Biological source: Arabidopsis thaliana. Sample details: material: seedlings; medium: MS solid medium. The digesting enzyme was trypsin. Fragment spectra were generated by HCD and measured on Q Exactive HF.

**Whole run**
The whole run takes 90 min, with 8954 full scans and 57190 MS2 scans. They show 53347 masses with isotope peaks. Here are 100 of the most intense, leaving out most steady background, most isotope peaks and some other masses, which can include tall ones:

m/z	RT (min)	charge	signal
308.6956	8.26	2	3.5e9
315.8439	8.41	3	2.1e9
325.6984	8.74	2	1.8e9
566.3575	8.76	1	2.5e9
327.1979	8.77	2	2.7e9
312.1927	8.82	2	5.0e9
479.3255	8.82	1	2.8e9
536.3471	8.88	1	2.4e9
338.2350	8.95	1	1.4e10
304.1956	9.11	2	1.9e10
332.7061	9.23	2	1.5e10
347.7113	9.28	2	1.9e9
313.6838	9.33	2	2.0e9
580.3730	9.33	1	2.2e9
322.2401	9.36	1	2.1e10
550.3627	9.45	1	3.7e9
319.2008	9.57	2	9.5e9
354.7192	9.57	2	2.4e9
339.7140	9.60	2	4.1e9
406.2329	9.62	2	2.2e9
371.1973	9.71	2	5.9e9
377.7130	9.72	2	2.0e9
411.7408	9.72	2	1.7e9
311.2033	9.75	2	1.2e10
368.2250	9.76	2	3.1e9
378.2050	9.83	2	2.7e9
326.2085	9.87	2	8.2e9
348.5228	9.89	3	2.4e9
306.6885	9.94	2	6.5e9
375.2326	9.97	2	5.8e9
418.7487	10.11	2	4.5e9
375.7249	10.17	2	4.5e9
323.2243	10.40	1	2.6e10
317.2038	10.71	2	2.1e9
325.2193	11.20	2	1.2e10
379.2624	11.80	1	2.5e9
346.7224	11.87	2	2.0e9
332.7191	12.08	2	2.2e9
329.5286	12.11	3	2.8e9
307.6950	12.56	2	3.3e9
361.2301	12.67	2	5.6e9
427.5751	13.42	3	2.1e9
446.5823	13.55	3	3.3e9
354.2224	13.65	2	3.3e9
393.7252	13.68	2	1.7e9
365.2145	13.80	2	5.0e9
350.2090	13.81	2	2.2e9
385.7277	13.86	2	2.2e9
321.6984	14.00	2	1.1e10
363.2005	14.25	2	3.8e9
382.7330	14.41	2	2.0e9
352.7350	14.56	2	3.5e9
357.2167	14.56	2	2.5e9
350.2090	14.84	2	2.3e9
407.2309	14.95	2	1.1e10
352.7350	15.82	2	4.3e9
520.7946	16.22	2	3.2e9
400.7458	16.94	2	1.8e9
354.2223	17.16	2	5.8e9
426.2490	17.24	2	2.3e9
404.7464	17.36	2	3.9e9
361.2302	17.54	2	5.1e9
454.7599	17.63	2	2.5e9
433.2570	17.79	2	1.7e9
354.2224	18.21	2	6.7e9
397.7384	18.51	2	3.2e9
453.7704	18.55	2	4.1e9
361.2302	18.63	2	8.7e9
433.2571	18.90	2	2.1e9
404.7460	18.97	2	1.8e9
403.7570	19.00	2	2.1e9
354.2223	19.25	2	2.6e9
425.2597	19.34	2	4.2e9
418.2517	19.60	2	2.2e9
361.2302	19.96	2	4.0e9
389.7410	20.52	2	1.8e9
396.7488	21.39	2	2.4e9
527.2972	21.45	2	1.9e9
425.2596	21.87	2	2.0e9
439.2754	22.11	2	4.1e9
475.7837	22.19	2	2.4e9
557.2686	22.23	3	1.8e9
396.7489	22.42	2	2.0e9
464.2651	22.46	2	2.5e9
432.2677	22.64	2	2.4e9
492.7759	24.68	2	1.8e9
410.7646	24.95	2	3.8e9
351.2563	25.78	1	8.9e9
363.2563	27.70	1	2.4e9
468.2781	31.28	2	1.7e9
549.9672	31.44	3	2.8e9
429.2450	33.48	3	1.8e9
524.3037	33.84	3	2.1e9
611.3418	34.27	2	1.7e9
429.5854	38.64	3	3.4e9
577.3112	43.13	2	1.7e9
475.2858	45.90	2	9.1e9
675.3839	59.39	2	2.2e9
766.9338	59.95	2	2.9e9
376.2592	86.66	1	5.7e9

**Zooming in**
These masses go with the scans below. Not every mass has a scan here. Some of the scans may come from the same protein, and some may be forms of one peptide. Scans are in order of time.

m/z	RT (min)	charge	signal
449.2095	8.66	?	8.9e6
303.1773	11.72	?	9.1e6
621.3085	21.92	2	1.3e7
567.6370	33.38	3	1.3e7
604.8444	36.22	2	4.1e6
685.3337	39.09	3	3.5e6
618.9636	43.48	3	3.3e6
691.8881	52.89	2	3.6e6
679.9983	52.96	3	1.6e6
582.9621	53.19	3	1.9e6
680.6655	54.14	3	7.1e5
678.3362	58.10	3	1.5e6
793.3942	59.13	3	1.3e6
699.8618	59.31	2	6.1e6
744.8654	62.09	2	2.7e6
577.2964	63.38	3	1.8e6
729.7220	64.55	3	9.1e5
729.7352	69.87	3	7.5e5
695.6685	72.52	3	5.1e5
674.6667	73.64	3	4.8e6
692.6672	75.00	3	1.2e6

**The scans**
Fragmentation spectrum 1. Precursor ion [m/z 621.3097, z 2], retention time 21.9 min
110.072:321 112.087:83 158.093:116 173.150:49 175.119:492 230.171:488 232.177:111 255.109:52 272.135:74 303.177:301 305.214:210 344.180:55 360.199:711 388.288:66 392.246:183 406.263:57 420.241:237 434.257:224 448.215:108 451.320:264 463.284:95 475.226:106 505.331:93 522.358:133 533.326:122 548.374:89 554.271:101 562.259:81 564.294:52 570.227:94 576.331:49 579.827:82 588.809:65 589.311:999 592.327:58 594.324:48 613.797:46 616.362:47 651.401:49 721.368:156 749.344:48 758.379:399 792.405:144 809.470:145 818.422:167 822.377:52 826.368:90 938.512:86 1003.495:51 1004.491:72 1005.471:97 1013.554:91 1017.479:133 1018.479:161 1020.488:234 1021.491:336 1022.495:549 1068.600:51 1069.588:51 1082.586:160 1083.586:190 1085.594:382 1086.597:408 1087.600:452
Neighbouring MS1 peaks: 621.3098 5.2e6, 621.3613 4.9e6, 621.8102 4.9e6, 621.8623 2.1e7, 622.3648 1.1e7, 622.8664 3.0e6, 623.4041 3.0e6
Possible sequences:
1) [TMTpro]-DLM[Oxidation]SDANR (prob. 99%)
Annotated peaks: 112.087: Imm-R-NH3, 158.093: y1-NH3, 175.119: y1, 272.135: y2-NH3, 305.214: cleaved tag, 360.199: y3, 392.246: a1, 420.241: b1, 475.226: y4, 505.331: a2, 533.326: b2, 562.259: y5, 589.311: p-CH4SO++, 616.362: b3-CH4SO, 758.379: y7-CH4SO, 818.422: b5-CH4SO, 822.377: y7, 1003.495: b7-CH4SO

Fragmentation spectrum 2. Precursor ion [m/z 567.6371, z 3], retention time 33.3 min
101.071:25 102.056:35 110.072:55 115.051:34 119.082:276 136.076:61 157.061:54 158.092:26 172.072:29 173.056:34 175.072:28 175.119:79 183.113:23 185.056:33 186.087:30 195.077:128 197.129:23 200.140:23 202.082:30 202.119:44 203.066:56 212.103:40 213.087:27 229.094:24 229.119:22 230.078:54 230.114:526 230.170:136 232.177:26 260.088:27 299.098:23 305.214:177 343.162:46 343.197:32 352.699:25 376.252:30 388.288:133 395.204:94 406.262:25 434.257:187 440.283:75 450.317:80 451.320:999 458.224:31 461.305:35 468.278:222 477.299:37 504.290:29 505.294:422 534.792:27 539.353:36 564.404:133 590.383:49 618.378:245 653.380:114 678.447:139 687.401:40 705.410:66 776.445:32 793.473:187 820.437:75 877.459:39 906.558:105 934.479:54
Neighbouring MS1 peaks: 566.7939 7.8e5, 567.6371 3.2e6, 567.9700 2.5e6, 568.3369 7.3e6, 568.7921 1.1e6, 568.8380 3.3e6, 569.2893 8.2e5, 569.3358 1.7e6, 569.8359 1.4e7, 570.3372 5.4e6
Possible sequences:
1) [TMTpro]-EALSDGGNSDK[TMTpro] (prob. 99%)
Annotated peaks: 102.056: Imm-E, 229.094: GGN internal, 230.078: DGG internal, 260.088: SDG internal, 305.214: cleaved tag, 406.262: a1, 434.257: b1, 451.320: y1, 477.299: a2, 505.294: b2, 590.383: a3, 618.378: b3, 653.380: y3, 687.401: b4-H2O, 705.410: b4, 820.437: b5, 877.459: b6, 934.479: b7

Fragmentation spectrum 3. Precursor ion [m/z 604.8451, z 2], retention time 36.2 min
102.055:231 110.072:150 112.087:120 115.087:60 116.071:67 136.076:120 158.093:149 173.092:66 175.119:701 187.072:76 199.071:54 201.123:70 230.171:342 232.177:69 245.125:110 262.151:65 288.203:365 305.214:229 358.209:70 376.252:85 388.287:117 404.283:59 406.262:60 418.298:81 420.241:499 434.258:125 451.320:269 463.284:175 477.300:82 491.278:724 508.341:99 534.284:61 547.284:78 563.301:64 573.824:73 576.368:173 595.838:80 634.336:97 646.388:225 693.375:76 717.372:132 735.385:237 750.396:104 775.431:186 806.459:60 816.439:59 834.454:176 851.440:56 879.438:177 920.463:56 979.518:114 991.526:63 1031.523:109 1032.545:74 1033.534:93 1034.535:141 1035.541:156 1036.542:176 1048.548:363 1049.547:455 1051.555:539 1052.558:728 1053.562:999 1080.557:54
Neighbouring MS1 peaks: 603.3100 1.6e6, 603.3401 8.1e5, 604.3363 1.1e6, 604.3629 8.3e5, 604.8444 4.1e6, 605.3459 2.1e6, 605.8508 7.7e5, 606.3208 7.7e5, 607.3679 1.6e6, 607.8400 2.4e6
Possible sequences:
1) [TMTpro]-EEATVLSR (prob. 99%)
Annotated peaks: 102.055: Imm-E, 112.087: Imm-R-NH3, 158.093: y1-NH3, 175.119: y1, 245.125: y2-NH3, 262.151: y2, 305.214: cleaved tag, 358.209: y3-NH3, 406.262: a1, 434.258: b1, 563.301: b2, 595.838: p-H2O++, 634.336: b3, 646.388: y6, 717.372: b4-H2O, 735.385: b4, 775.431: y7, 806.459: a5, 816.439: b5-H2O, 834.454: b5

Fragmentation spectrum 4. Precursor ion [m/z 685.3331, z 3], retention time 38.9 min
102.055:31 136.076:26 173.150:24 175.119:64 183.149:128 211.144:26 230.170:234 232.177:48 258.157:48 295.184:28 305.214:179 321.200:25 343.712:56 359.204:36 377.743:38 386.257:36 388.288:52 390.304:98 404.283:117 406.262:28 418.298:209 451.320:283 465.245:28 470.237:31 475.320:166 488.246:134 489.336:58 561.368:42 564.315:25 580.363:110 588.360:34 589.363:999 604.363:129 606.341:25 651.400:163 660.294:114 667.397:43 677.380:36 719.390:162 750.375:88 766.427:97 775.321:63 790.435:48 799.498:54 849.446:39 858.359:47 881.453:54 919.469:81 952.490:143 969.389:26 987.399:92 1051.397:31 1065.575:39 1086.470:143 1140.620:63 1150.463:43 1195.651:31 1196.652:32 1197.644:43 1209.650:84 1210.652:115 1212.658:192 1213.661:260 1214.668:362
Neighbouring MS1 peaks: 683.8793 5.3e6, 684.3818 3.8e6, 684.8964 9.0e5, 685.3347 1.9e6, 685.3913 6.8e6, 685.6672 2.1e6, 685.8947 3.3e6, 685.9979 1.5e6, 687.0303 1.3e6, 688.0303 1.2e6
Possible sequences:
1) [TMTpro]-C[Carbamidomethyl]VGEVM[Oxidation]EDM[Oxidation]SEK[TMTpro] (prob. 90%)
Annotated peaks: 102.055: Imm-E, 305.214: cleaved tag, 451.320: y1, 465.245: b1, 564.315: b2, 580.363: y2, 667.397: y3, 750.375: b4, 849.446: b5
Another precursor seems to contribute: [TMTpro]-IADDAEK[TMTpro], 2+, precursor 685.40. Ions: 489.336: b2, 604.363: b3, 651.400: y3, 719.390: b4, 766.427: y4, 881.453: y5, 919.469: b6, 952.490: y6

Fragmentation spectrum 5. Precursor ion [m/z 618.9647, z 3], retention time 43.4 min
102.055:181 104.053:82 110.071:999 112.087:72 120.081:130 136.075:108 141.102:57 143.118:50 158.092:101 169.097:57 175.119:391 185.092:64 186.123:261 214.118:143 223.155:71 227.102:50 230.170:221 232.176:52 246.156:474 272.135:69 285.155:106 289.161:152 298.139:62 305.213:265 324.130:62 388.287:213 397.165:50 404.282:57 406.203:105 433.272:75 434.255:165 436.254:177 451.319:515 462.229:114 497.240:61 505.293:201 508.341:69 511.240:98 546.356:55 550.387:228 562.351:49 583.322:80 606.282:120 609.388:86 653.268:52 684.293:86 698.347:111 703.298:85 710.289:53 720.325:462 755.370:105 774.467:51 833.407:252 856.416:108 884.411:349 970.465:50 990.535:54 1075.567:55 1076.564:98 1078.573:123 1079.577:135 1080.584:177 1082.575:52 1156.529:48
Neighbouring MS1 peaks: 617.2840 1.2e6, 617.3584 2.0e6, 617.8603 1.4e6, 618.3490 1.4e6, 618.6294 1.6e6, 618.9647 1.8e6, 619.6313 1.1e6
Possible sequences:
1) [TMTpro]-MFN[Deamidated]GEHINSTENR via the M+1 peak (prob. 90%)
Annotated peaks: 102.055: Imm-E, 104.053: Imm-M, 110.071: Imm-H, 112.087: Imm-R-NH3, 120.081: Imm-F, 158.092: y1-NH3, 175.119: y1, 272.135: y2-NH3, 289.161: y2, 305.213: cleaved tag, 324.130: GEH internal, 436.254: b1, 511.240: b6++, 583.322: b2, 606.282: y5, 698.347: b3, 703.298: y6-NH3, 720.325: y6, 755.370: b4, 833.407: y7, 856.416: a5, 884.411: b5, 970.465: y8, 1156.529: y10

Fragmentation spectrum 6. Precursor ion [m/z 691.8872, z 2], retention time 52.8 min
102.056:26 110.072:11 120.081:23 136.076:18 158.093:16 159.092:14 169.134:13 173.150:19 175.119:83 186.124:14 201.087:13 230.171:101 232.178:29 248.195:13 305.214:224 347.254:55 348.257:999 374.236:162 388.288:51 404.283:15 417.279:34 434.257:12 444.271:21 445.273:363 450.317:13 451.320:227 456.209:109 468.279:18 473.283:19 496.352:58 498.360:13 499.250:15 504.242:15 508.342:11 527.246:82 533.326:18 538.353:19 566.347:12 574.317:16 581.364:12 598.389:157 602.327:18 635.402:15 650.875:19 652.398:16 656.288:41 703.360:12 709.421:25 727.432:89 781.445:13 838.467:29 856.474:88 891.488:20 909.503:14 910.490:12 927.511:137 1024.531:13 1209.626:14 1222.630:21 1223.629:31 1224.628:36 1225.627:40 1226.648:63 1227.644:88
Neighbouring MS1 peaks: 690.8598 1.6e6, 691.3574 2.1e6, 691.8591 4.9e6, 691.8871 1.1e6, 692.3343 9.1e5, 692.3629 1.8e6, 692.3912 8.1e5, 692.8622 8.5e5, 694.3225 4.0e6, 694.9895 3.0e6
Possible sequences:
1) [TMTpro]-YLAEENLAR (prob. 90%)
Annotated peaks: 102.056: Imm-E, 136.076: Imm-Y, 158.093: y1-NH3, 175.119: y1, 305.214: cleaved tag, 468.279: b1, 473.283: y4, 581.364: b2, 602.327: y5, 652.398: b3, 781.445: b4, 910.490: b5, 1024.531: b6

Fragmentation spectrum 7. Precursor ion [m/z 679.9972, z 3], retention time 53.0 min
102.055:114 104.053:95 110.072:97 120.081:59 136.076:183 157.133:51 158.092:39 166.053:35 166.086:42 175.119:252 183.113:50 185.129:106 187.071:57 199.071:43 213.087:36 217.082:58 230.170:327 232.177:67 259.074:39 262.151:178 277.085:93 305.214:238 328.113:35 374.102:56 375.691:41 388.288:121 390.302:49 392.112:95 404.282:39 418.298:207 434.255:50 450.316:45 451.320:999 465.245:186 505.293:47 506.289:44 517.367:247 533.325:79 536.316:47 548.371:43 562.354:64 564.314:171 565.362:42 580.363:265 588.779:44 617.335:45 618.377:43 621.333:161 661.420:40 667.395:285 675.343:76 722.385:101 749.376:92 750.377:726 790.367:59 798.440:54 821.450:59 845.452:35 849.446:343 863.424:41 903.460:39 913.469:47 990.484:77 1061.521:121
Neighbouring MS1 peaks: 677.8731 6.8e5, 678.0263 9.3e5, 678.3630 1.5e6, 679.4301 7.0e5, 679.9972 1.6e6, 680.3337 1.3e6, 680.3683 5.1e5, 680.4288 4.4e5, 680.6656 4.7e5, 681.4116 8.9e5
Compared with scan 4, this peptide measures about 16.01 Da lighter. Recurring here: that scan's b1, b2, b4, b5, y1, y2 and y3.
Possible sequences:
1) [TMTpro]-C[Carbamidomethyl]VGEVM[Oxidation]EDMSEK[TMTpro] (prob. 98%)
Annotated peaks: 102.055: Imm-E, 104.053: Imm-M, 187.071: GE internal, 199.071: SE-H2O internal, 217.082: SE internal, 259.074: M[Oxidation]E-H2O internal, 277.085: M[Oxidation]E internal, 305.214: cleaved tag, 374.102: M[Oxidation]ED-H2O internal, 392.112: M[Oxidation]ED internal, 451.320: y1, 465.245: b1, 536.316: a2, 562.354: y2-H2O, 564.314: b2, 580.363: y2, 621.333: b3, 667.395: y3, 722.385: a4, 750.377: b4, 798.440: y4, 821.450: a5, 849.446: b5, 913.469: y5
Another precursor seems to contribute: [TMTpro]-SGGDQNLSELDINSAGR, 3+, precursor 679.68. Ions: 175.119: y1, 506.289: b3, 617.335: y6, 749.376: b5, 845.452: y8, 863.424: b6, 1061.521: y10

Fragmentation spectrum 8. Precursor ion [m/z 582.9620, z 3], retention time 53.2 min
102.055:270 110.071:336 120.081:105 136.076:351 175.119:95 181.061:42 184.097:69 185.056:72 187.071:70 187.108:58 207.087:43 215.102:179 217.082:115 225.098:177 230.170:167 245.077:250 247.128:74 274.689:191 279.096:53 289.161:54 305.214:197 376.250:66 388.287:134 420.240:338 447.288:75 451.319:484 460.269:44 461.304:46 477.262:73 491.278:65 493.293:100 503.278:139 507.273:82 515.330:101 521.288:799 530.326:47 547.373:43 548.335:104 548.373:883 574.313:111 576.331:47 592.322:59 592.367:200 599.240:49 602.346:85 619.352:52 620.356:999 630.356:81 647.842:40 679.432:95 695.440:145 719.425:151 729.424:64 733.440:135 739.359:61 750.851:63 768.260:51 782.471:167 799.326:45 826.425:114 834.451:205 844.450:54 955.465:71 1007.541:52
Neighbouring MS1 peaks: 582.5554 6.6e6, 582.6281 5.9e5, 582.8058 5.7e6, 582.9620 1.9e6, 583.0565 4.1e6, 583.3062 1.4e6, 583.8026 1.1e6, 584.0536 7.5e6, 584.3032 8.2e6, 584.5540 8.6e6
Possible sequences:
1) [TMTpro]-GETM[Oxidation]YDVDLVQR via the M+1 peak (prob. 90%)
Annotated peaks: 102.055: Imm-E, 136.076: Imm-Y, 175.119: y1, 305.214: cleaved tag, 491.278: b2, 515.330: y4, 574.313: b3-H2O, 592.322: b3, 630.356: y5, 729.424: y6, 739.359: b4, 844.450: y7

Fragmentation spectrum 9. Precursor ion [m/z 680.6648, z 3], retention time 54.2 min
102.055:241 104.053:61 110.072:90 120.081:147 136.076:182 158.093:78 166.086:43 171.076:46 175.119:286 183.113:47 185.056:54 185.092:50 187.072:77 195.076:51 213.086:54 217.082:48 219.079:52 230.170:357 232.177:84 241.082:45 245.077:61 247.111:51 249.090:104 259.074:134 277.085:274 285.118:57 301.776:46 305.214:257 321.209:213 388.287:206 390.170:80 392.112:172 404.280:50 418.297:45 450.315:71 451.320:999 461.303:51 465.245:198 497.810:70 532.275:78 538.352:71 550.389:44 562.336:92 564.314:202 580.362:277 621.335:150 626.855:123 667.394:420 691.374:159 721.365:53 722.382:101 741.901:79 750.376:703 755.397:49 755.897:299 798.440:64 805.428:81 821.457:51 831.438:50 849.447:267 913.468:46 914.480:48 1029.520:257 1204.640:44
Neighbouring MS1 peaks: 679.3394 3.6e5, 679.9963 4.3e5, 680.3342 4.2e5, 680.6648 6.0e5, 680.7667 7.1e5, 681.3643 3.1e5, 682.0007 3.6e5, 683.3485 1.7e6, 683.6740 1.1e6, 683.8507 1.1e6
Possible sequences:
1) [TMTpro]-C[Carbamidomethyl]VGEVM[Oxidation]EDMSEK[TMTpro] via the M+2 peak (prob. 98%)
Annotated peaks: 102.055: Imm-E, 104.053: Imm-M, 305.214: cleaved tag, 392.112: M[Oxidation]ED internal, 451.320: y1, 465.245: b1, 564.314: b2, 580.362: y2, 621.335: b3, 667.394: y3, 722.382: a4, 750.376: b4, 798.440: y4, 831.438: b5-H2O, 849.447: b5, 913.468: y5

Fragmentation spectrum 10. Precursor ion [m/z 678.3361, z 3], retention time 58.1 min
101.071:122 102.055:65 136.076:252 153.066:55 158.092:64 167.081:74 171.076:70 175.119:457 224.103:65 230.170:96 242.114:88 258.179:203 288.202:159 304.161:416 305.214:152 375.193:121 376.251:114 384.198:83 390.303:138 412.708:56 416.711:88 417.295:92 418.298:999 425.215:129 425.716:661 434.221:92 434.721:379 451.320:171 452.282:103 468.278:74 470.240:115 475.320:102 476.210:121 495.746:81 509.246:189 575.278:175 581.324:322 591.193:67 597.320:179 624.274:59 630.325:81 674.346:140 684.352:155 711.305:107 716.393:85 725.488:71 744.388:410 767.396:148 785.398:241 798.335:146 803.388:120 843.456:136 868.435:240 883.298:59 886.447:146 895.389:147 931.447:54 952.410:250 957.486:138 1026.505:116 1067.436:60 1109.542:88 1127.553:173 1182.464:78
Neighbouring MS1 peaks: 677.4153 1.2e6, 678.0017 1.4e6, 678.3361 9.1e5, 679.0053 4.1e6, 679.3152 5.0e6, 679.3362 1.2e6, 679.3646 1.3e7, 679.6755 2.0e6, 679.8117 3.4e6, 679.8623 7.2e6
Possible sequences:
1) [TMTpro]-FEYVNGSQEVVGDER via the M+1 peak (prob. 80%)
2) [TMTpro]-FEYVNGSEEVVGDER (prob. 10%)
Annotated peaks for the first candidate: 101.071: Imm-Q, 102.055: Imm-E, 136.076: Imm-Y, 158.092: y1-NH3, 175.119: y1, 304.161: y2, 305.214: cleaved tag, 452.282: b1, 476.210: y4, 575.278: y5, 581.324: b2, 674.346: y6, 716.393: a3, 744.388: b3, 803.388: y7, 843.456: b4, 931.447: y8
Another precursor seems to contribute: [TMTpro]-LPPLQDDGPSSDNYGR, 3+, precursor 679.01. Ions: 509.246: y4, 624.274: y5, 711.305: y6, 725.488: b4, 798.335: y7, 895.389: y8, 952.410: y9, 1067.436: y10, 1182.464: y11

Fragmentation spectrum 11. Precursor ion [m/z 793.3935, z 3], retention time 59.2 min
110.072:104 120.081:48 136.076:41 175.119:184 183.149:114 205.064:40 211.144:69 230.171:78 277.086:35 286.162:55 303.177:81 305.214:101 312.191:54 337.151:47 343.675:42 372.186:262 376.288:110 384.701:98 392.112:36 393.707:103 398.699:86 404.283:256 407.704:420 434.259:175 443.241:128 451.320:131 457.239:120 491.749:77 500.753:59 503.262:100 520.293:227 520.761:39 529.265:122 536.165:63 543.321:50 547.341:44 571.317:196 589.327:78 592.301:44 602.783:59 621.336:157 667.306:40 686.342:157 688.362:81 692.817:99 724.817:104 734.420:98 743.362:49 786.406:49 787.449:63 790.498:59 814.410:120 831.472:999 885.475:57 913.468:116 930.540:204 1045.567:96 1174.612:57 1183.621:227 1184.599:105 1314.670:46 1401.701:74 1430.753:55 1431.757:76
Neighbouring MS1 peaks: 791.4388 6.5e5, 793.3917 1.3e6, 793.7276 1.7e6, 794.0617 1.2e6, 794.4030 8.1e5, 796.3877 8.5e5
Possible sequences:
1) [TMTpro]-EHN[Deamidated]GAVSGM[Oxidation]EDVPITPFTR (prob. 99%)
Annotated peaks: 110.072: Imm-H, 120.081: Imm-F, 175.119: y1, 183.149: PI-CO internal, 205.064: GM[Oxidation] internal, 211.144: PI internal, 277.086: M[Oxidation]E internal, 286.162: b2++, 305.214: cleaved tag, 312.191: PIT internal, 343.675: b3++, 372.186: b4++, 392.112: M[Oxidation]ED internal, 398.699: b5-H2O++, 407.704: b5++, 434.259: b1, 457.239: b6++, 491.749: b7-H2O++, 500.753: b7++, 503.262: y4-NH3, 520.293: y4, 529.265: b8++, 543.321: a2, 571.317: b2, 602.783: b9++, 621.336: y5, 667.306: b10++, 686.342: b3, 724.817: b11++, 734.420: y6, 743.362: b4, 831.472: y7, 885.475: a6, 913.468: b6, 930.540: y8, 1045.567: y9, 1174.612: y10, 1314.670: y12-CH4SO, 1401.701: y13-CH4SO

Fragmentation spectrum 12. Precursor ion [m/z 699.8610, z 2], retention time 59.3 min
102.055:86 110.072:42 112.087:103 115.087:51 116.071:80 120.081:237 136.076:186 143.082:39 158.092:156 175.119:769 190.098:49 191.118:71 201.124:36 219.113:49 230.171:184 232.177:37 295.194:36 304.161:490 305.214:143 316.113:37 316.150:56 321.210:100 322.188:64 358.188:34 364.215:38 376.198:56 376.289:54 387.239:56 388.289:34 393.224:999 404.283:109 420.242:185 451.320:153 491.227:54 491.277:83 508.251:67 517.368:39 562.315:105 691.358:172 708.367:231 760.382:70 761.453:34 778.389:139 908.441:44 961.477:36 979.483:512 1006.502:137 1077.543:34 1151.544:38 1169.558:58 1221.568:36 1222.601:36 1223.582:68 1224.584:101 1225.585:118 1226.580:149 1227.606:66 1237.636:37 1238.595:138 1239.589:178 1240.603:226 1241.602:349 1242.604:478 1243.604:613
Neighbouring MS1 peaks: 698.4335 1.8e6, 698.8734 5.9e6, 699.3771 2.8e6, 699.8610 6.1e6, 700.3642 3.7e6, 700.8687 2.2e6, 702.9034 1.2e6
Possible sequences:
1) [TMTpro]-DAAESLDAFR (prob. 99%)
Annotated peaks: 102.055: Imm-E, 112.087: Imm-R-NH3, 115.087: AA-CO internal, 120.081: Imm-F, 143.082: AA internal, 158.092: y1-NH3, 175.119: y1, 191.118: AF-CO internal, 201.124: SL internal, 219.113: AF internal, 305.214: cleaved tag, 316.150: SLD internal, 322.188: y2, 376.198: y3-NH3, 393.224: y3, 420.242: b1, 491.227: y4-NH3, 491.277: b2, 508.251: y4, 562.315: b3, 691.358: b4, 708.367: y6, 760.382: b5-H2O, 778.389: b5, 908.441: y8, 961.477: y9-H2O, 979.483: y9, 1006.502: b7, 1077.543: b8

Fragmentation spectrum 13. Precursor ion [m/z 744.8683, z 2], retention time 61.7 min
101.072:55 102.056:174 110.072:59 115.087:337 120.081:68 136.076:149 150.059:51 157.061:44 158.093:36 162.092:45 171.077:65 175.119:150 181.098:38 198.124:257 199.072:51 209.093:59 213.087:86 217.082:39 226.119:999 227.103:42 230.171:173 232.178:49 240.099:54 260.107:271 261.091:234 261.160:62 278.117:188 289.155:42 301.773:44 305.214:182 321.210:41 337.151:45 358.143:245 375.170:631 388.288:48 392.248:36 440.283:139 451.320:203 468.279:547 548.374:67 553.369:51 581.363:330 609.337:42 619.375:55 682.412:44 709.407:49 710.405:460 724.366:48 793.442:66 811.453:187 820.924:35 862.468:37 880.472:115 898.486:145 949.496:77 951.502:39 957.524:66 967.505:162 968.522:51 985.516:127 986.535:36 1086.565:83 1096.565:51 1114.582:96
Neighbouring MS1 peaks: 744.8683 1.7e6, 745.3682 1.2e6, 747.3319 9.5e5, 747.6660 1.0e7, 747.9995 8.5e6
Possible sequences:
1) [TMTpro]-YLETSSEPQM (prob. 90%)
Annotated peaks: 101.072: Imm-Q, 102.056: Imm-E, 136.076: Imm-Y, 150.059: y1, 198.124: PQ-CO internal, 199.072: SE-H2O internal, 209.093: EP-H2O internal, 217.082: SE internal, 226.119: PQ internal, 227.103: EP internal, 260.107: y2-H2O, 261.091: y2-NH3, 278.117: y2, 305.214: cleaved tag, 358.143: y3-NH3, 375.170: y3, 440.283: a1, 468.279: b1, 553.369: a2, 581.363: b2, 682.412: a3, 710.405: b3, 793.442: b4-H2O, 811.453: b4, 880.472: b5-H2O, 898.486: b5, 957.524: a6, 967.505: b6-H2O, 985.516: b6

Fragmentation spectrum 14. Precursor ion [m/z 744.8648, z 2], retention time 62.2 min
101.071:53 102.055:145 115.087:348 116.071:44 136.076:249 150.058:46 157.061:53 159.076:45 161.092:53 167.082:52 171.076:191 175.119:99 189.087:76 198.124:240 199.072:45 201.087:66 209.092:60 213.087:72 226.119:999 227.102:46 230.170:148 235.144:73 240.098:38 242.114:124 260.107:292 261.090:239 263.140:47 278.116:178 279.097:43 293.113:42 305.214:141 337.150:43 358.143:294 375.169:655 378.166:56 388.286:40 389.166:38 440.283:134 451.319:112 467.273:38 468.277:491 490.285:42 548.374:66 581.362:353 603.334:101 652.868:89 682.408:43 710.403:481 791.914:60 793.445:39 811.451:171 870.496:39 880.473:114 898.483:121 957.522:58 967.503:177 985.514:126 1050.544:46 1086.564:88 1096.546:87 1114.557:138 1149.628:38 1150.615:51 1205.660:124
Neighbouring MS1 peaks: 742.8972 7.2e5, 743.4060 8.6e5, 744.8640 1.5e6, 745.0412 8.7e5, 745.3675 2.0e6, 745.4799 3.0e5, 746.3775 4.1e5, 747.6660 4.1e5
Same precursor as scan 13. Shared peaks include that scan's b2, b3, b4, b5, b6, y1, y2 and y3.
Possible sequences:
1) [TMTpro]-YLETSSEPQM (prob. 99%)
Annotated peaks: 101.071: Imm-Q, 102.055: Imm-E, 136.076: Imm-Y, 150.058: y1, 161.092: TS-CO internal, 171.076: TS-H2O internal, 189.087: TS internal, 198.124: PQ-CO internal, 209.092: EP-H2O internal, 226.119: PQ internal, 227.102: EP internal, 260.107: y2-H2O, 261.090: y2-NH3, 278.116: y2, 305.214: cleaved tag, 358.143: y3-NH3, 375.169: y3, 440.283: a1, 468.277: b1, 581.362: b2, 682.408: a3, 710.403: b3, 793.445: b4-H2O, 811.451: b4, 880.473: b5-H2O, 898.483: b5, 957.522: a6, 967.503: b6-H2O, 985.514: b6, 1086.564: a7, 1096.546: b7-H2O, 1114.557: b7

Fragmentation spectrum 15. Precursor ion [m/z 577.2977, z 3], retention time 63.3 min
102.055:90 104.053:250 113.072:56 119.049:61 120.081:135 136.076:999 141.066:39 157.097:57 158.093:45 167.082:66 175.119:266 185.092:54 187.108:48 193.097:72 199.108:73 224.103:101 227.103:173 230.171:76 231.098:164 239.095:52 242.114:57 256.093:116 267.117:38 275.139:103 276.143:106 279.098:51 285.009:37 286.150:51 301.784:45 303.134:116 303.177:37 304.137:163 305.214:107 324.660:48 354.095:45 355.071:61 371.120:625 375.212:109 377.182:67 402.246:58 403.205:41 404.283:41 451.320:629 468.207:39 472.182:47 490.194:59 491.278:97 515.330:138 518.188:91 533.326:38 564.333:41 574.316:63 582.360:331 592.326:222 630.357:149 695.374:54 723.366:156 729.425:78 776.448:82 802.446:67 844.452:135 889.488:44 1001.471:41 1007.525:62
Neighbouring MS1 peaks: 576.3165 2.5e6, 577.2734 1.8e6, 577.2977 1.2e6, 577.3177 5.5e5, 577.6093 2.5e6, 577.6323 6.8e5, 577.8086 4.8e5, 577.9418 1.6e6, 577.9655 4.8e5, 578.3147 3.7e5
Possible sequences:
1) [TMTpro]-GETMYDVDLVQR (prob. 99%)
Annotated peaks: 102.055: Imm-E, 104.053: Imm-M, 136.076: Imm-Y, 158.093: y1-NH3, 175.119: y1, 286.150: y2-NH3, 303.177: y2, 305.214: cleaved tag, 402.246: y3, 491.278: b2, 515.330: y4, 564.333: a3, 574.316: b3-H2O, 592.326: b3, 630.357: y5, 695.374: a4, 723.366: b4, 729.425: y6, 844.452: y7, 1007.525: y8

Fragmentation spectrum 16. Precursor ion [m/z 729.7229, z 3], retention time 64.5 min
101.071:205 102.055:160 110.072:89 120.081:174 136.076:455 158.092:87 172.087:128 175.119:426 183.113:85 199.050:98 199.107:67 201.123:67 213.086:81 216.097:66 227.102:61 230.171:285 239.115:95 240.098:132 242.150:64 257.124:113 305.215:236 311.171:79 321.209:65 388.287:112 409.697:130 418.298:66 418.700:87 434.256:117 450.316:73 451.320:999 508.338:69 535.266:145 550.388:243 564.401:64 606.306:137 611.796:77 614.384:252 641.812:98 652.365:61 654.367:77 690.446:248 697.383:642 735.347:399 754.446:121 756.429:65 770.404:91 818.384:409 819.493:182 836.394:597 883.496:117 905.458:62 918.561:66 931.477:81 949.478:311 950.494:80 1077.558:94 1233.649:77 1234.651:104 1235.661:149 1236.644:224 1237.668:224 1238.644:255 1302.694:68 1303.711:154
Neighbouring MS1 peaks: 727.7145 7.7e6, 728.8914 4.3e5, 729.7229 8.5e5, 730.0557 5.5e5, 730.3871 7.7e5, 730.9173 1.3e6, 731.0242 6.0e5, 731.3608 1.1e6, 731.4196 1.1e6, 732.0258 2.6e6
Possible sequences:
1) [TMTpro]-DDAETIQQVEGM[Oxidation]VK[TMTpro] (prob. 99%)
Annotated peaks: 101.071: Imm-Q, 102.055: Imm-E, 305.215: cleaved tag, 451.320: y1, 535.266: b2, 550.388: y2, 606.306: b3, 690.446: y4-CH4SO, 735.347: b4, 754.446: y4, 818.384: b5-H2O, 819.493: y5-CH4SO, 836.394: b5, 918.561: y6-CH4SO, 931.477: b6-H2O, 949.478: b6

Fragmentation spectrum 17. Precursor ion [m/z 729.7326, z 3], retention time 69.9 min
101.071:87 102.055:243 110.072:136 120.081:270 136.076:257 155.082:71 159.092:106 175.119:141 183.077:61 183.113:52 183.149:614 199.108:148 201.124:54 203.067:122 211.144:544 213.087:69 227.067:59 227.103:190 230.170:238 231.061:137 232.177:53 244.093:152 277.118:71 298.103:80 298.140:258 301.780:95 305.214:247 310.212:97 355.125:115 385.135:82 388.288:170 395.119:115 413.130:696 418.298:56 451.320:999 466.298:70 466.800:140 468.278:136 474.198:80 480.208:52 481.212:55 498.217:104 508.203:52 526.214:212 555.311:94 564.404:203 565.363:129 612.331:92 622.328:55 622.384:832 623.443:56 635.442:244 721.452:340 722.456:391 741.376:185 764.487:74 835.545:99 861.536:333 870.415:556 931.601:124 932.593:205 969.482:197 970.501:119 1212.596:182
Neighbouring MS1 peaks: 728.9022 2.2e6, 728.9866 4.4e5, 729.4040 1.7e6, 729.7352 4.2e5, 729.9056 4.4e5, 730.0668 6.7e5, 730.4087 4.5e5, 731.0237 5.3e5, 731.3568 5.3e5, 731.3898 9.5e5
Possible sequences:
1) [TMTpro]-YSGEEVQDLPEAIK[TMTpro] via the M+1 peak (prob. 98%)
Annotated peaks: 101.071: Imm-Q, 102.055: Imm-E, 136.076: Imm-Y, 298.140: PEA internal, 305.214: cleaved tag, 451.320: y1, 468.278: b1, 555.311: b2, 564.404: y2, 612.331: b3, 635.442: y3, 741.376: b4, 764.487: y4, 861.536: y5, 870.415: b5, 969.482: b6

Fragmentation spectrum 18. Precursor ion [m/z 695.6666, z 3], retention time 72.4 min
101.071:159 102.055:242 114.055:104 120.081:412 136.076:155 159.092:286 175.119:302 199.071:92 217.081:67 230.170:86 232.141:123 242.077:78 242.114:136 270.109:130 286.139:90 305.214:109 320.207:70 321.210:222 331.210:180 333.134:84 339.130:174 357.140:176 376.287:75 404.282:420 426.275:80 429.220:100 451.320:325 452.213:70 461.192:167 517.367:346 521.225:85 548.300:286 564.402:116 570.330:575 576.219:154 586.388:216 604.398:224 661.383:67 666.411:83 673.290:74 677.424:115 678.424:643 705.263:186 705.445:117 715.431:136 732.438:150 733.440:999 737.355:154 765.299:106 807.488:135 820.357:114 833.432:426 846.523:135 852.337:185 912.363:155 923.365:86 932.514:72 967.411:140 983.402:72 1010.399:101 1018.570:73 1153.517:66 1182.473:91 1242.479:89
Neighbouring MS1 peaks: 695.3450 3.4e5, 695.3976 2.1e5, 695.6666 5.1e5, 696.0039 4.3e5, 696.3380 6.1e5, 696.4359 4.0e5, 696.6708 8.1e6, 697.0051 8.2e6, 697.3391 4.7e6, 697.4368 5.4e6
Possible sequences:
1) [TMTpro]-GGEIGDVWDDGAYDGVR (prob. 99%)
Annotated peaks: 102.055: Imm-E, 136.076: Imm-Y, 159.092: Imm-W, 175.119: y1, 305.214: cleaved tag, 331.210: y3, 548.300: b3, 661.383: b4, 737.355: y7, 833.432: b6, 967.411: y9

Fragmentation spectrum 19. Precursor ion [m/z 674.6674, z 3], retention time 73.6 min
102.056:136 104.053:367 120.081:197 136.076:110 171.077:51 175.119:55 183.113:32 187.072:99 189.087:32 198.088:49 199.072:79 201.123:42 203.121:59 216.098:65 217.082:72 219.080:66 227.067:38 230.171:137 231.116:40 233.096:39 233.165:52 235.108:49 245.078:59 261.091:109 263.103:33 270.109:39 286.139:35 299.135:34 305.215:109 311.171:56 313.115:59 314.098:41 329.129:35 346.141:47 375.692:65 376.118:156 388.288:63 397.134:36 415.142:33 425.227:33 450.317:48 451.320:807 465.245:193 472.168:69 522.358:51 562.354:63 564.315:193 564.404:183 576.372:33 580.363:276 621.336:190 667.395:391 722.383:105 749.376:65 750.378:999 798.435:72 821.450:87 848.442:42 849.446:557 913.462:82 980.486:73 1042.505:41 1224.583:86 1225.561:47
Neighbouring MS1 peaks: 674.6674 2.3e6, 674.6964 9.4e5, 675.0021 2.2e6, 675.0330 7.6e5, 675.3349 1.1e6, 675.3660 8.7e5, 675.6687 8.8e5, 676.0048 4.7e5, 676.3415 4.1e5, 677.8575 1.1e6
Compared with scan 7, this peptide measures about 15.99 Da lighter. The peaks in common include scan 7's b3, b4, b5, y1, y2, y3, y4 and y5.
Possible sequences:
1) [TMTpro]-C[Carbamidomethyl]VGEVMEDMSEK[TMTpro] (prob. 99%)
Annotated peaks: 102.056: Imm-E, 104.053: Imm-M, 187.072: GE internal, 189.087: SE-CO internal, 199.072: SE-H2O internal, 203.121: VM-CO internal, 217.082: SE internal, 219.080: MS internal, 227.067: ED-H2O internal, 231.116: VM internal, 233.096: ME-CO internal, 245.078: ED internal, 261.091: ME internal, 286.139: VGE internal, 305.215: cleaved tag, 376.118: MED internal, 451.320: y1, 465.245: b1, 562.354: y2-H2O, 564.315: b2, 580.363: y2, 621.336: b3, 667.395: y3, 722.383: a4, 750.378: b4, 798.435: y4, 821.450: a5, 849.446: b5, 913.462: y5, 980.486: b6, 1042.505: y6

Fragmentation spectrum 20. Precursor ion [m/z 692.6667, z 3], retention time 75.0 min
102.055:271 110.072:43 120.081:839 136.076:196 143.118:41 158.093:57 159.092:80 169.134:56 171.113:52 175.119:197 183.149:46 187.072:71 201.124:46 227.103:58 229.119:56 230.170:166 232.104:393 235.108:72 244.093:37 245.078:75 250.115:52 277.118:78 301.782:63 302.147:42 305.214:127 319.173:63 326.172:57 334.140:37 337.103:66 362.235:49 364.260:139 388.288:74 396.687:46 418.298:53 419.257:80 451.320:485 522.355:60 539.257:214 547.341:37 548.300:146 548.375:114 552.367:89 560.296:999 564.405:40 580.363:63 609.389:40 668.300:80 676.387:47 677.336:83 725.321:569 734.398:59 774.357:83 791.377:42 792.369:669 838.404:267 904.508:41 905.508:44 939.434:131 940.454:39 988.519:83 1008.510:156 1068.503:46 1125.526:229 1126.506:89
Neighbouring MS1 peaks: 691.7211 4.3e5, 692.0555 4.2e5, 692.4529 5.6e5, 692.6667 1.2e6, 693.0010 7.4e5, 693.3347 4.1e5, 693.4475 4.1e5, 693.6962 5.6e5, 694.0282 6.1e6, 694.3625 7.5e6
Possible sequences:
1) [TMTpro]-GGEEDFEGLLGEGYGSR (prob. 99%)
Annotated peaks: 102.055: Imm-E, 120.081: Imm-F, 136.076: Imm-Y, 143.118: GL-CO internal, 158.093: y1-NH3, 171.113: GL internal, 175.119: y1, 187.072: GE internal, 244.093: GEG internal, 245.078: ED internal, 277.118: FE internal, 302.147: y3-NH3, 305.214: cleaved tag, 319.173: y3, 334.140: FEG internal, 362.235: b1, 419.257: b2, 539.257: y5, 548.300: b3, 668.300: y6, 677.336: b4, 725.321: y7, 774.357: b5-H2O, 792.369: b5, 838.404: y8, 939.434: b6, 1008.510: y10

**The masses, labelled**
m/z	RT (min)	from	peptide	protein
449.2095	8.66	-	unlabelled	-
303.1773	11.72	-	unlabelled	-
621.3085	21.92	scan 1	[TMTpro]-DLM[Oxidation]SDANR	PGIC
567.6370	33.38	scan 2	[TMTpro]-EALSDGGNSDK[TMTpro]	UGT74D1
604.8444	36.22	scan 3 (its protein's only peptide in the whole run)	[TMTpro]-EEATVLSR	hypothetical protein (A0A7G2F8V5) (rests on one peptide)
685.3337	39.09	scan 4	[TMTpro]-C[Carbamidomethyl]VGEVM[Oxidation]EDM[Oxidation]SEK[TMTpro]	UGT74D1
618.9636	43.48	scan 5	[TMTpro]-MFN[Deamidated]GEHINSTENR via the M+1 peak	PGIC
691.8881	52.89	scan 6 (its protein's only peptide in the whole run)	[TMTpro]-YLAEENLAR	CSLB3 (rests on one peptide)
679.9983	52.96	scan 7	[TMTpro]-C[Carbamidomethyl]VGEVM[Oxidation]EDMSEK[TMTpro]	UGT74D1
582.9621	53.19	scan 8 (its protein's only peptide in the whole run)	[TMTpro]-GETM[Oxidation]YDVDLVQR via the M+1 peak	RPT3 (rests on one peptide)
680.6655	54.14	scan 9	[TMTpro]-C[Carbamidomethyl]VGEVM[Oxidation]EDMSEK[TMTpro] via the M+2 peak	UGT74D1
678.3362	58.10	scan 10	[TMTpro]-FEYVNGSQEVVGDER via the M+1 peak (uncertain)	-
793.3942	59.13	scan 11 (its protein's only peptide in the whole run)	[TMTpro]-EHN[Deamidated]GAVSGM[Oxidation]EDVPITPFTR	FLN2 (rests on one peptide)
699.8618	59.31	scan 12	[TMTpro]-DAAESLDAFR	At4g27340
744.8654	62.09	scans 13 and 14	[TMTpro]-YLETSSEPQM	PGIC
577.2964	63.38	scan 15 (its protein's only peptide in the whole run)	[TMTpro]-GETMYDVDLVQR	RPT3 (rests on one peptide)
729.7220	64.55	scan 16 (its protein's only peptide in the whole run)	[TMTpro]-DDAETIQQVEGM[Oxidation]VK[TMTpro]	At5g64030 (rests on one peptide)
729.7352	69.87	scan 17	[TMTpro]-YSGEEVQDLPEAIK[TMTpro] via the M+1 peak	At4g27340
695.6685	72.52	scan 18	[TMTpro]-GGEIGDVWDDGAYDGVR	NSP2
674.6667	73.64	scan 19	[TMTpro]-C[Carbamidomethyl]VGEVMEDMSEK[TMTpro]	UGT74D1
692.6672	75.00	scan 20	[TMTpro]-GGEEDFEGLLGEGYGSR	At4g27340

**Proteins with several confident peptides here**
- Scans 1, 5, 13 and 14: 3 peptides of Glucose-6-phosphate isomerase, cytosolic (PGIC, P34795). These scans cover residues 31-38, 82-94 and 551-560 of its 560 residues.
- Scans 2, 4, 7, 9 and 19: 2 peptides of UDP-glycosyltransferase 74D1 (UGT74D1, Q9SKC5). These scans cover residues 407-418 and 435-445 of its 456 residues.
- Scans 12, 17 and 20: 3 peptides of tRNA (guanine(37)-N(1))-methyltransferase 2 (At4g27340, Q6NQ64). These scans cover residues 250-266, 282-295 and 527-536 of its 619 residues.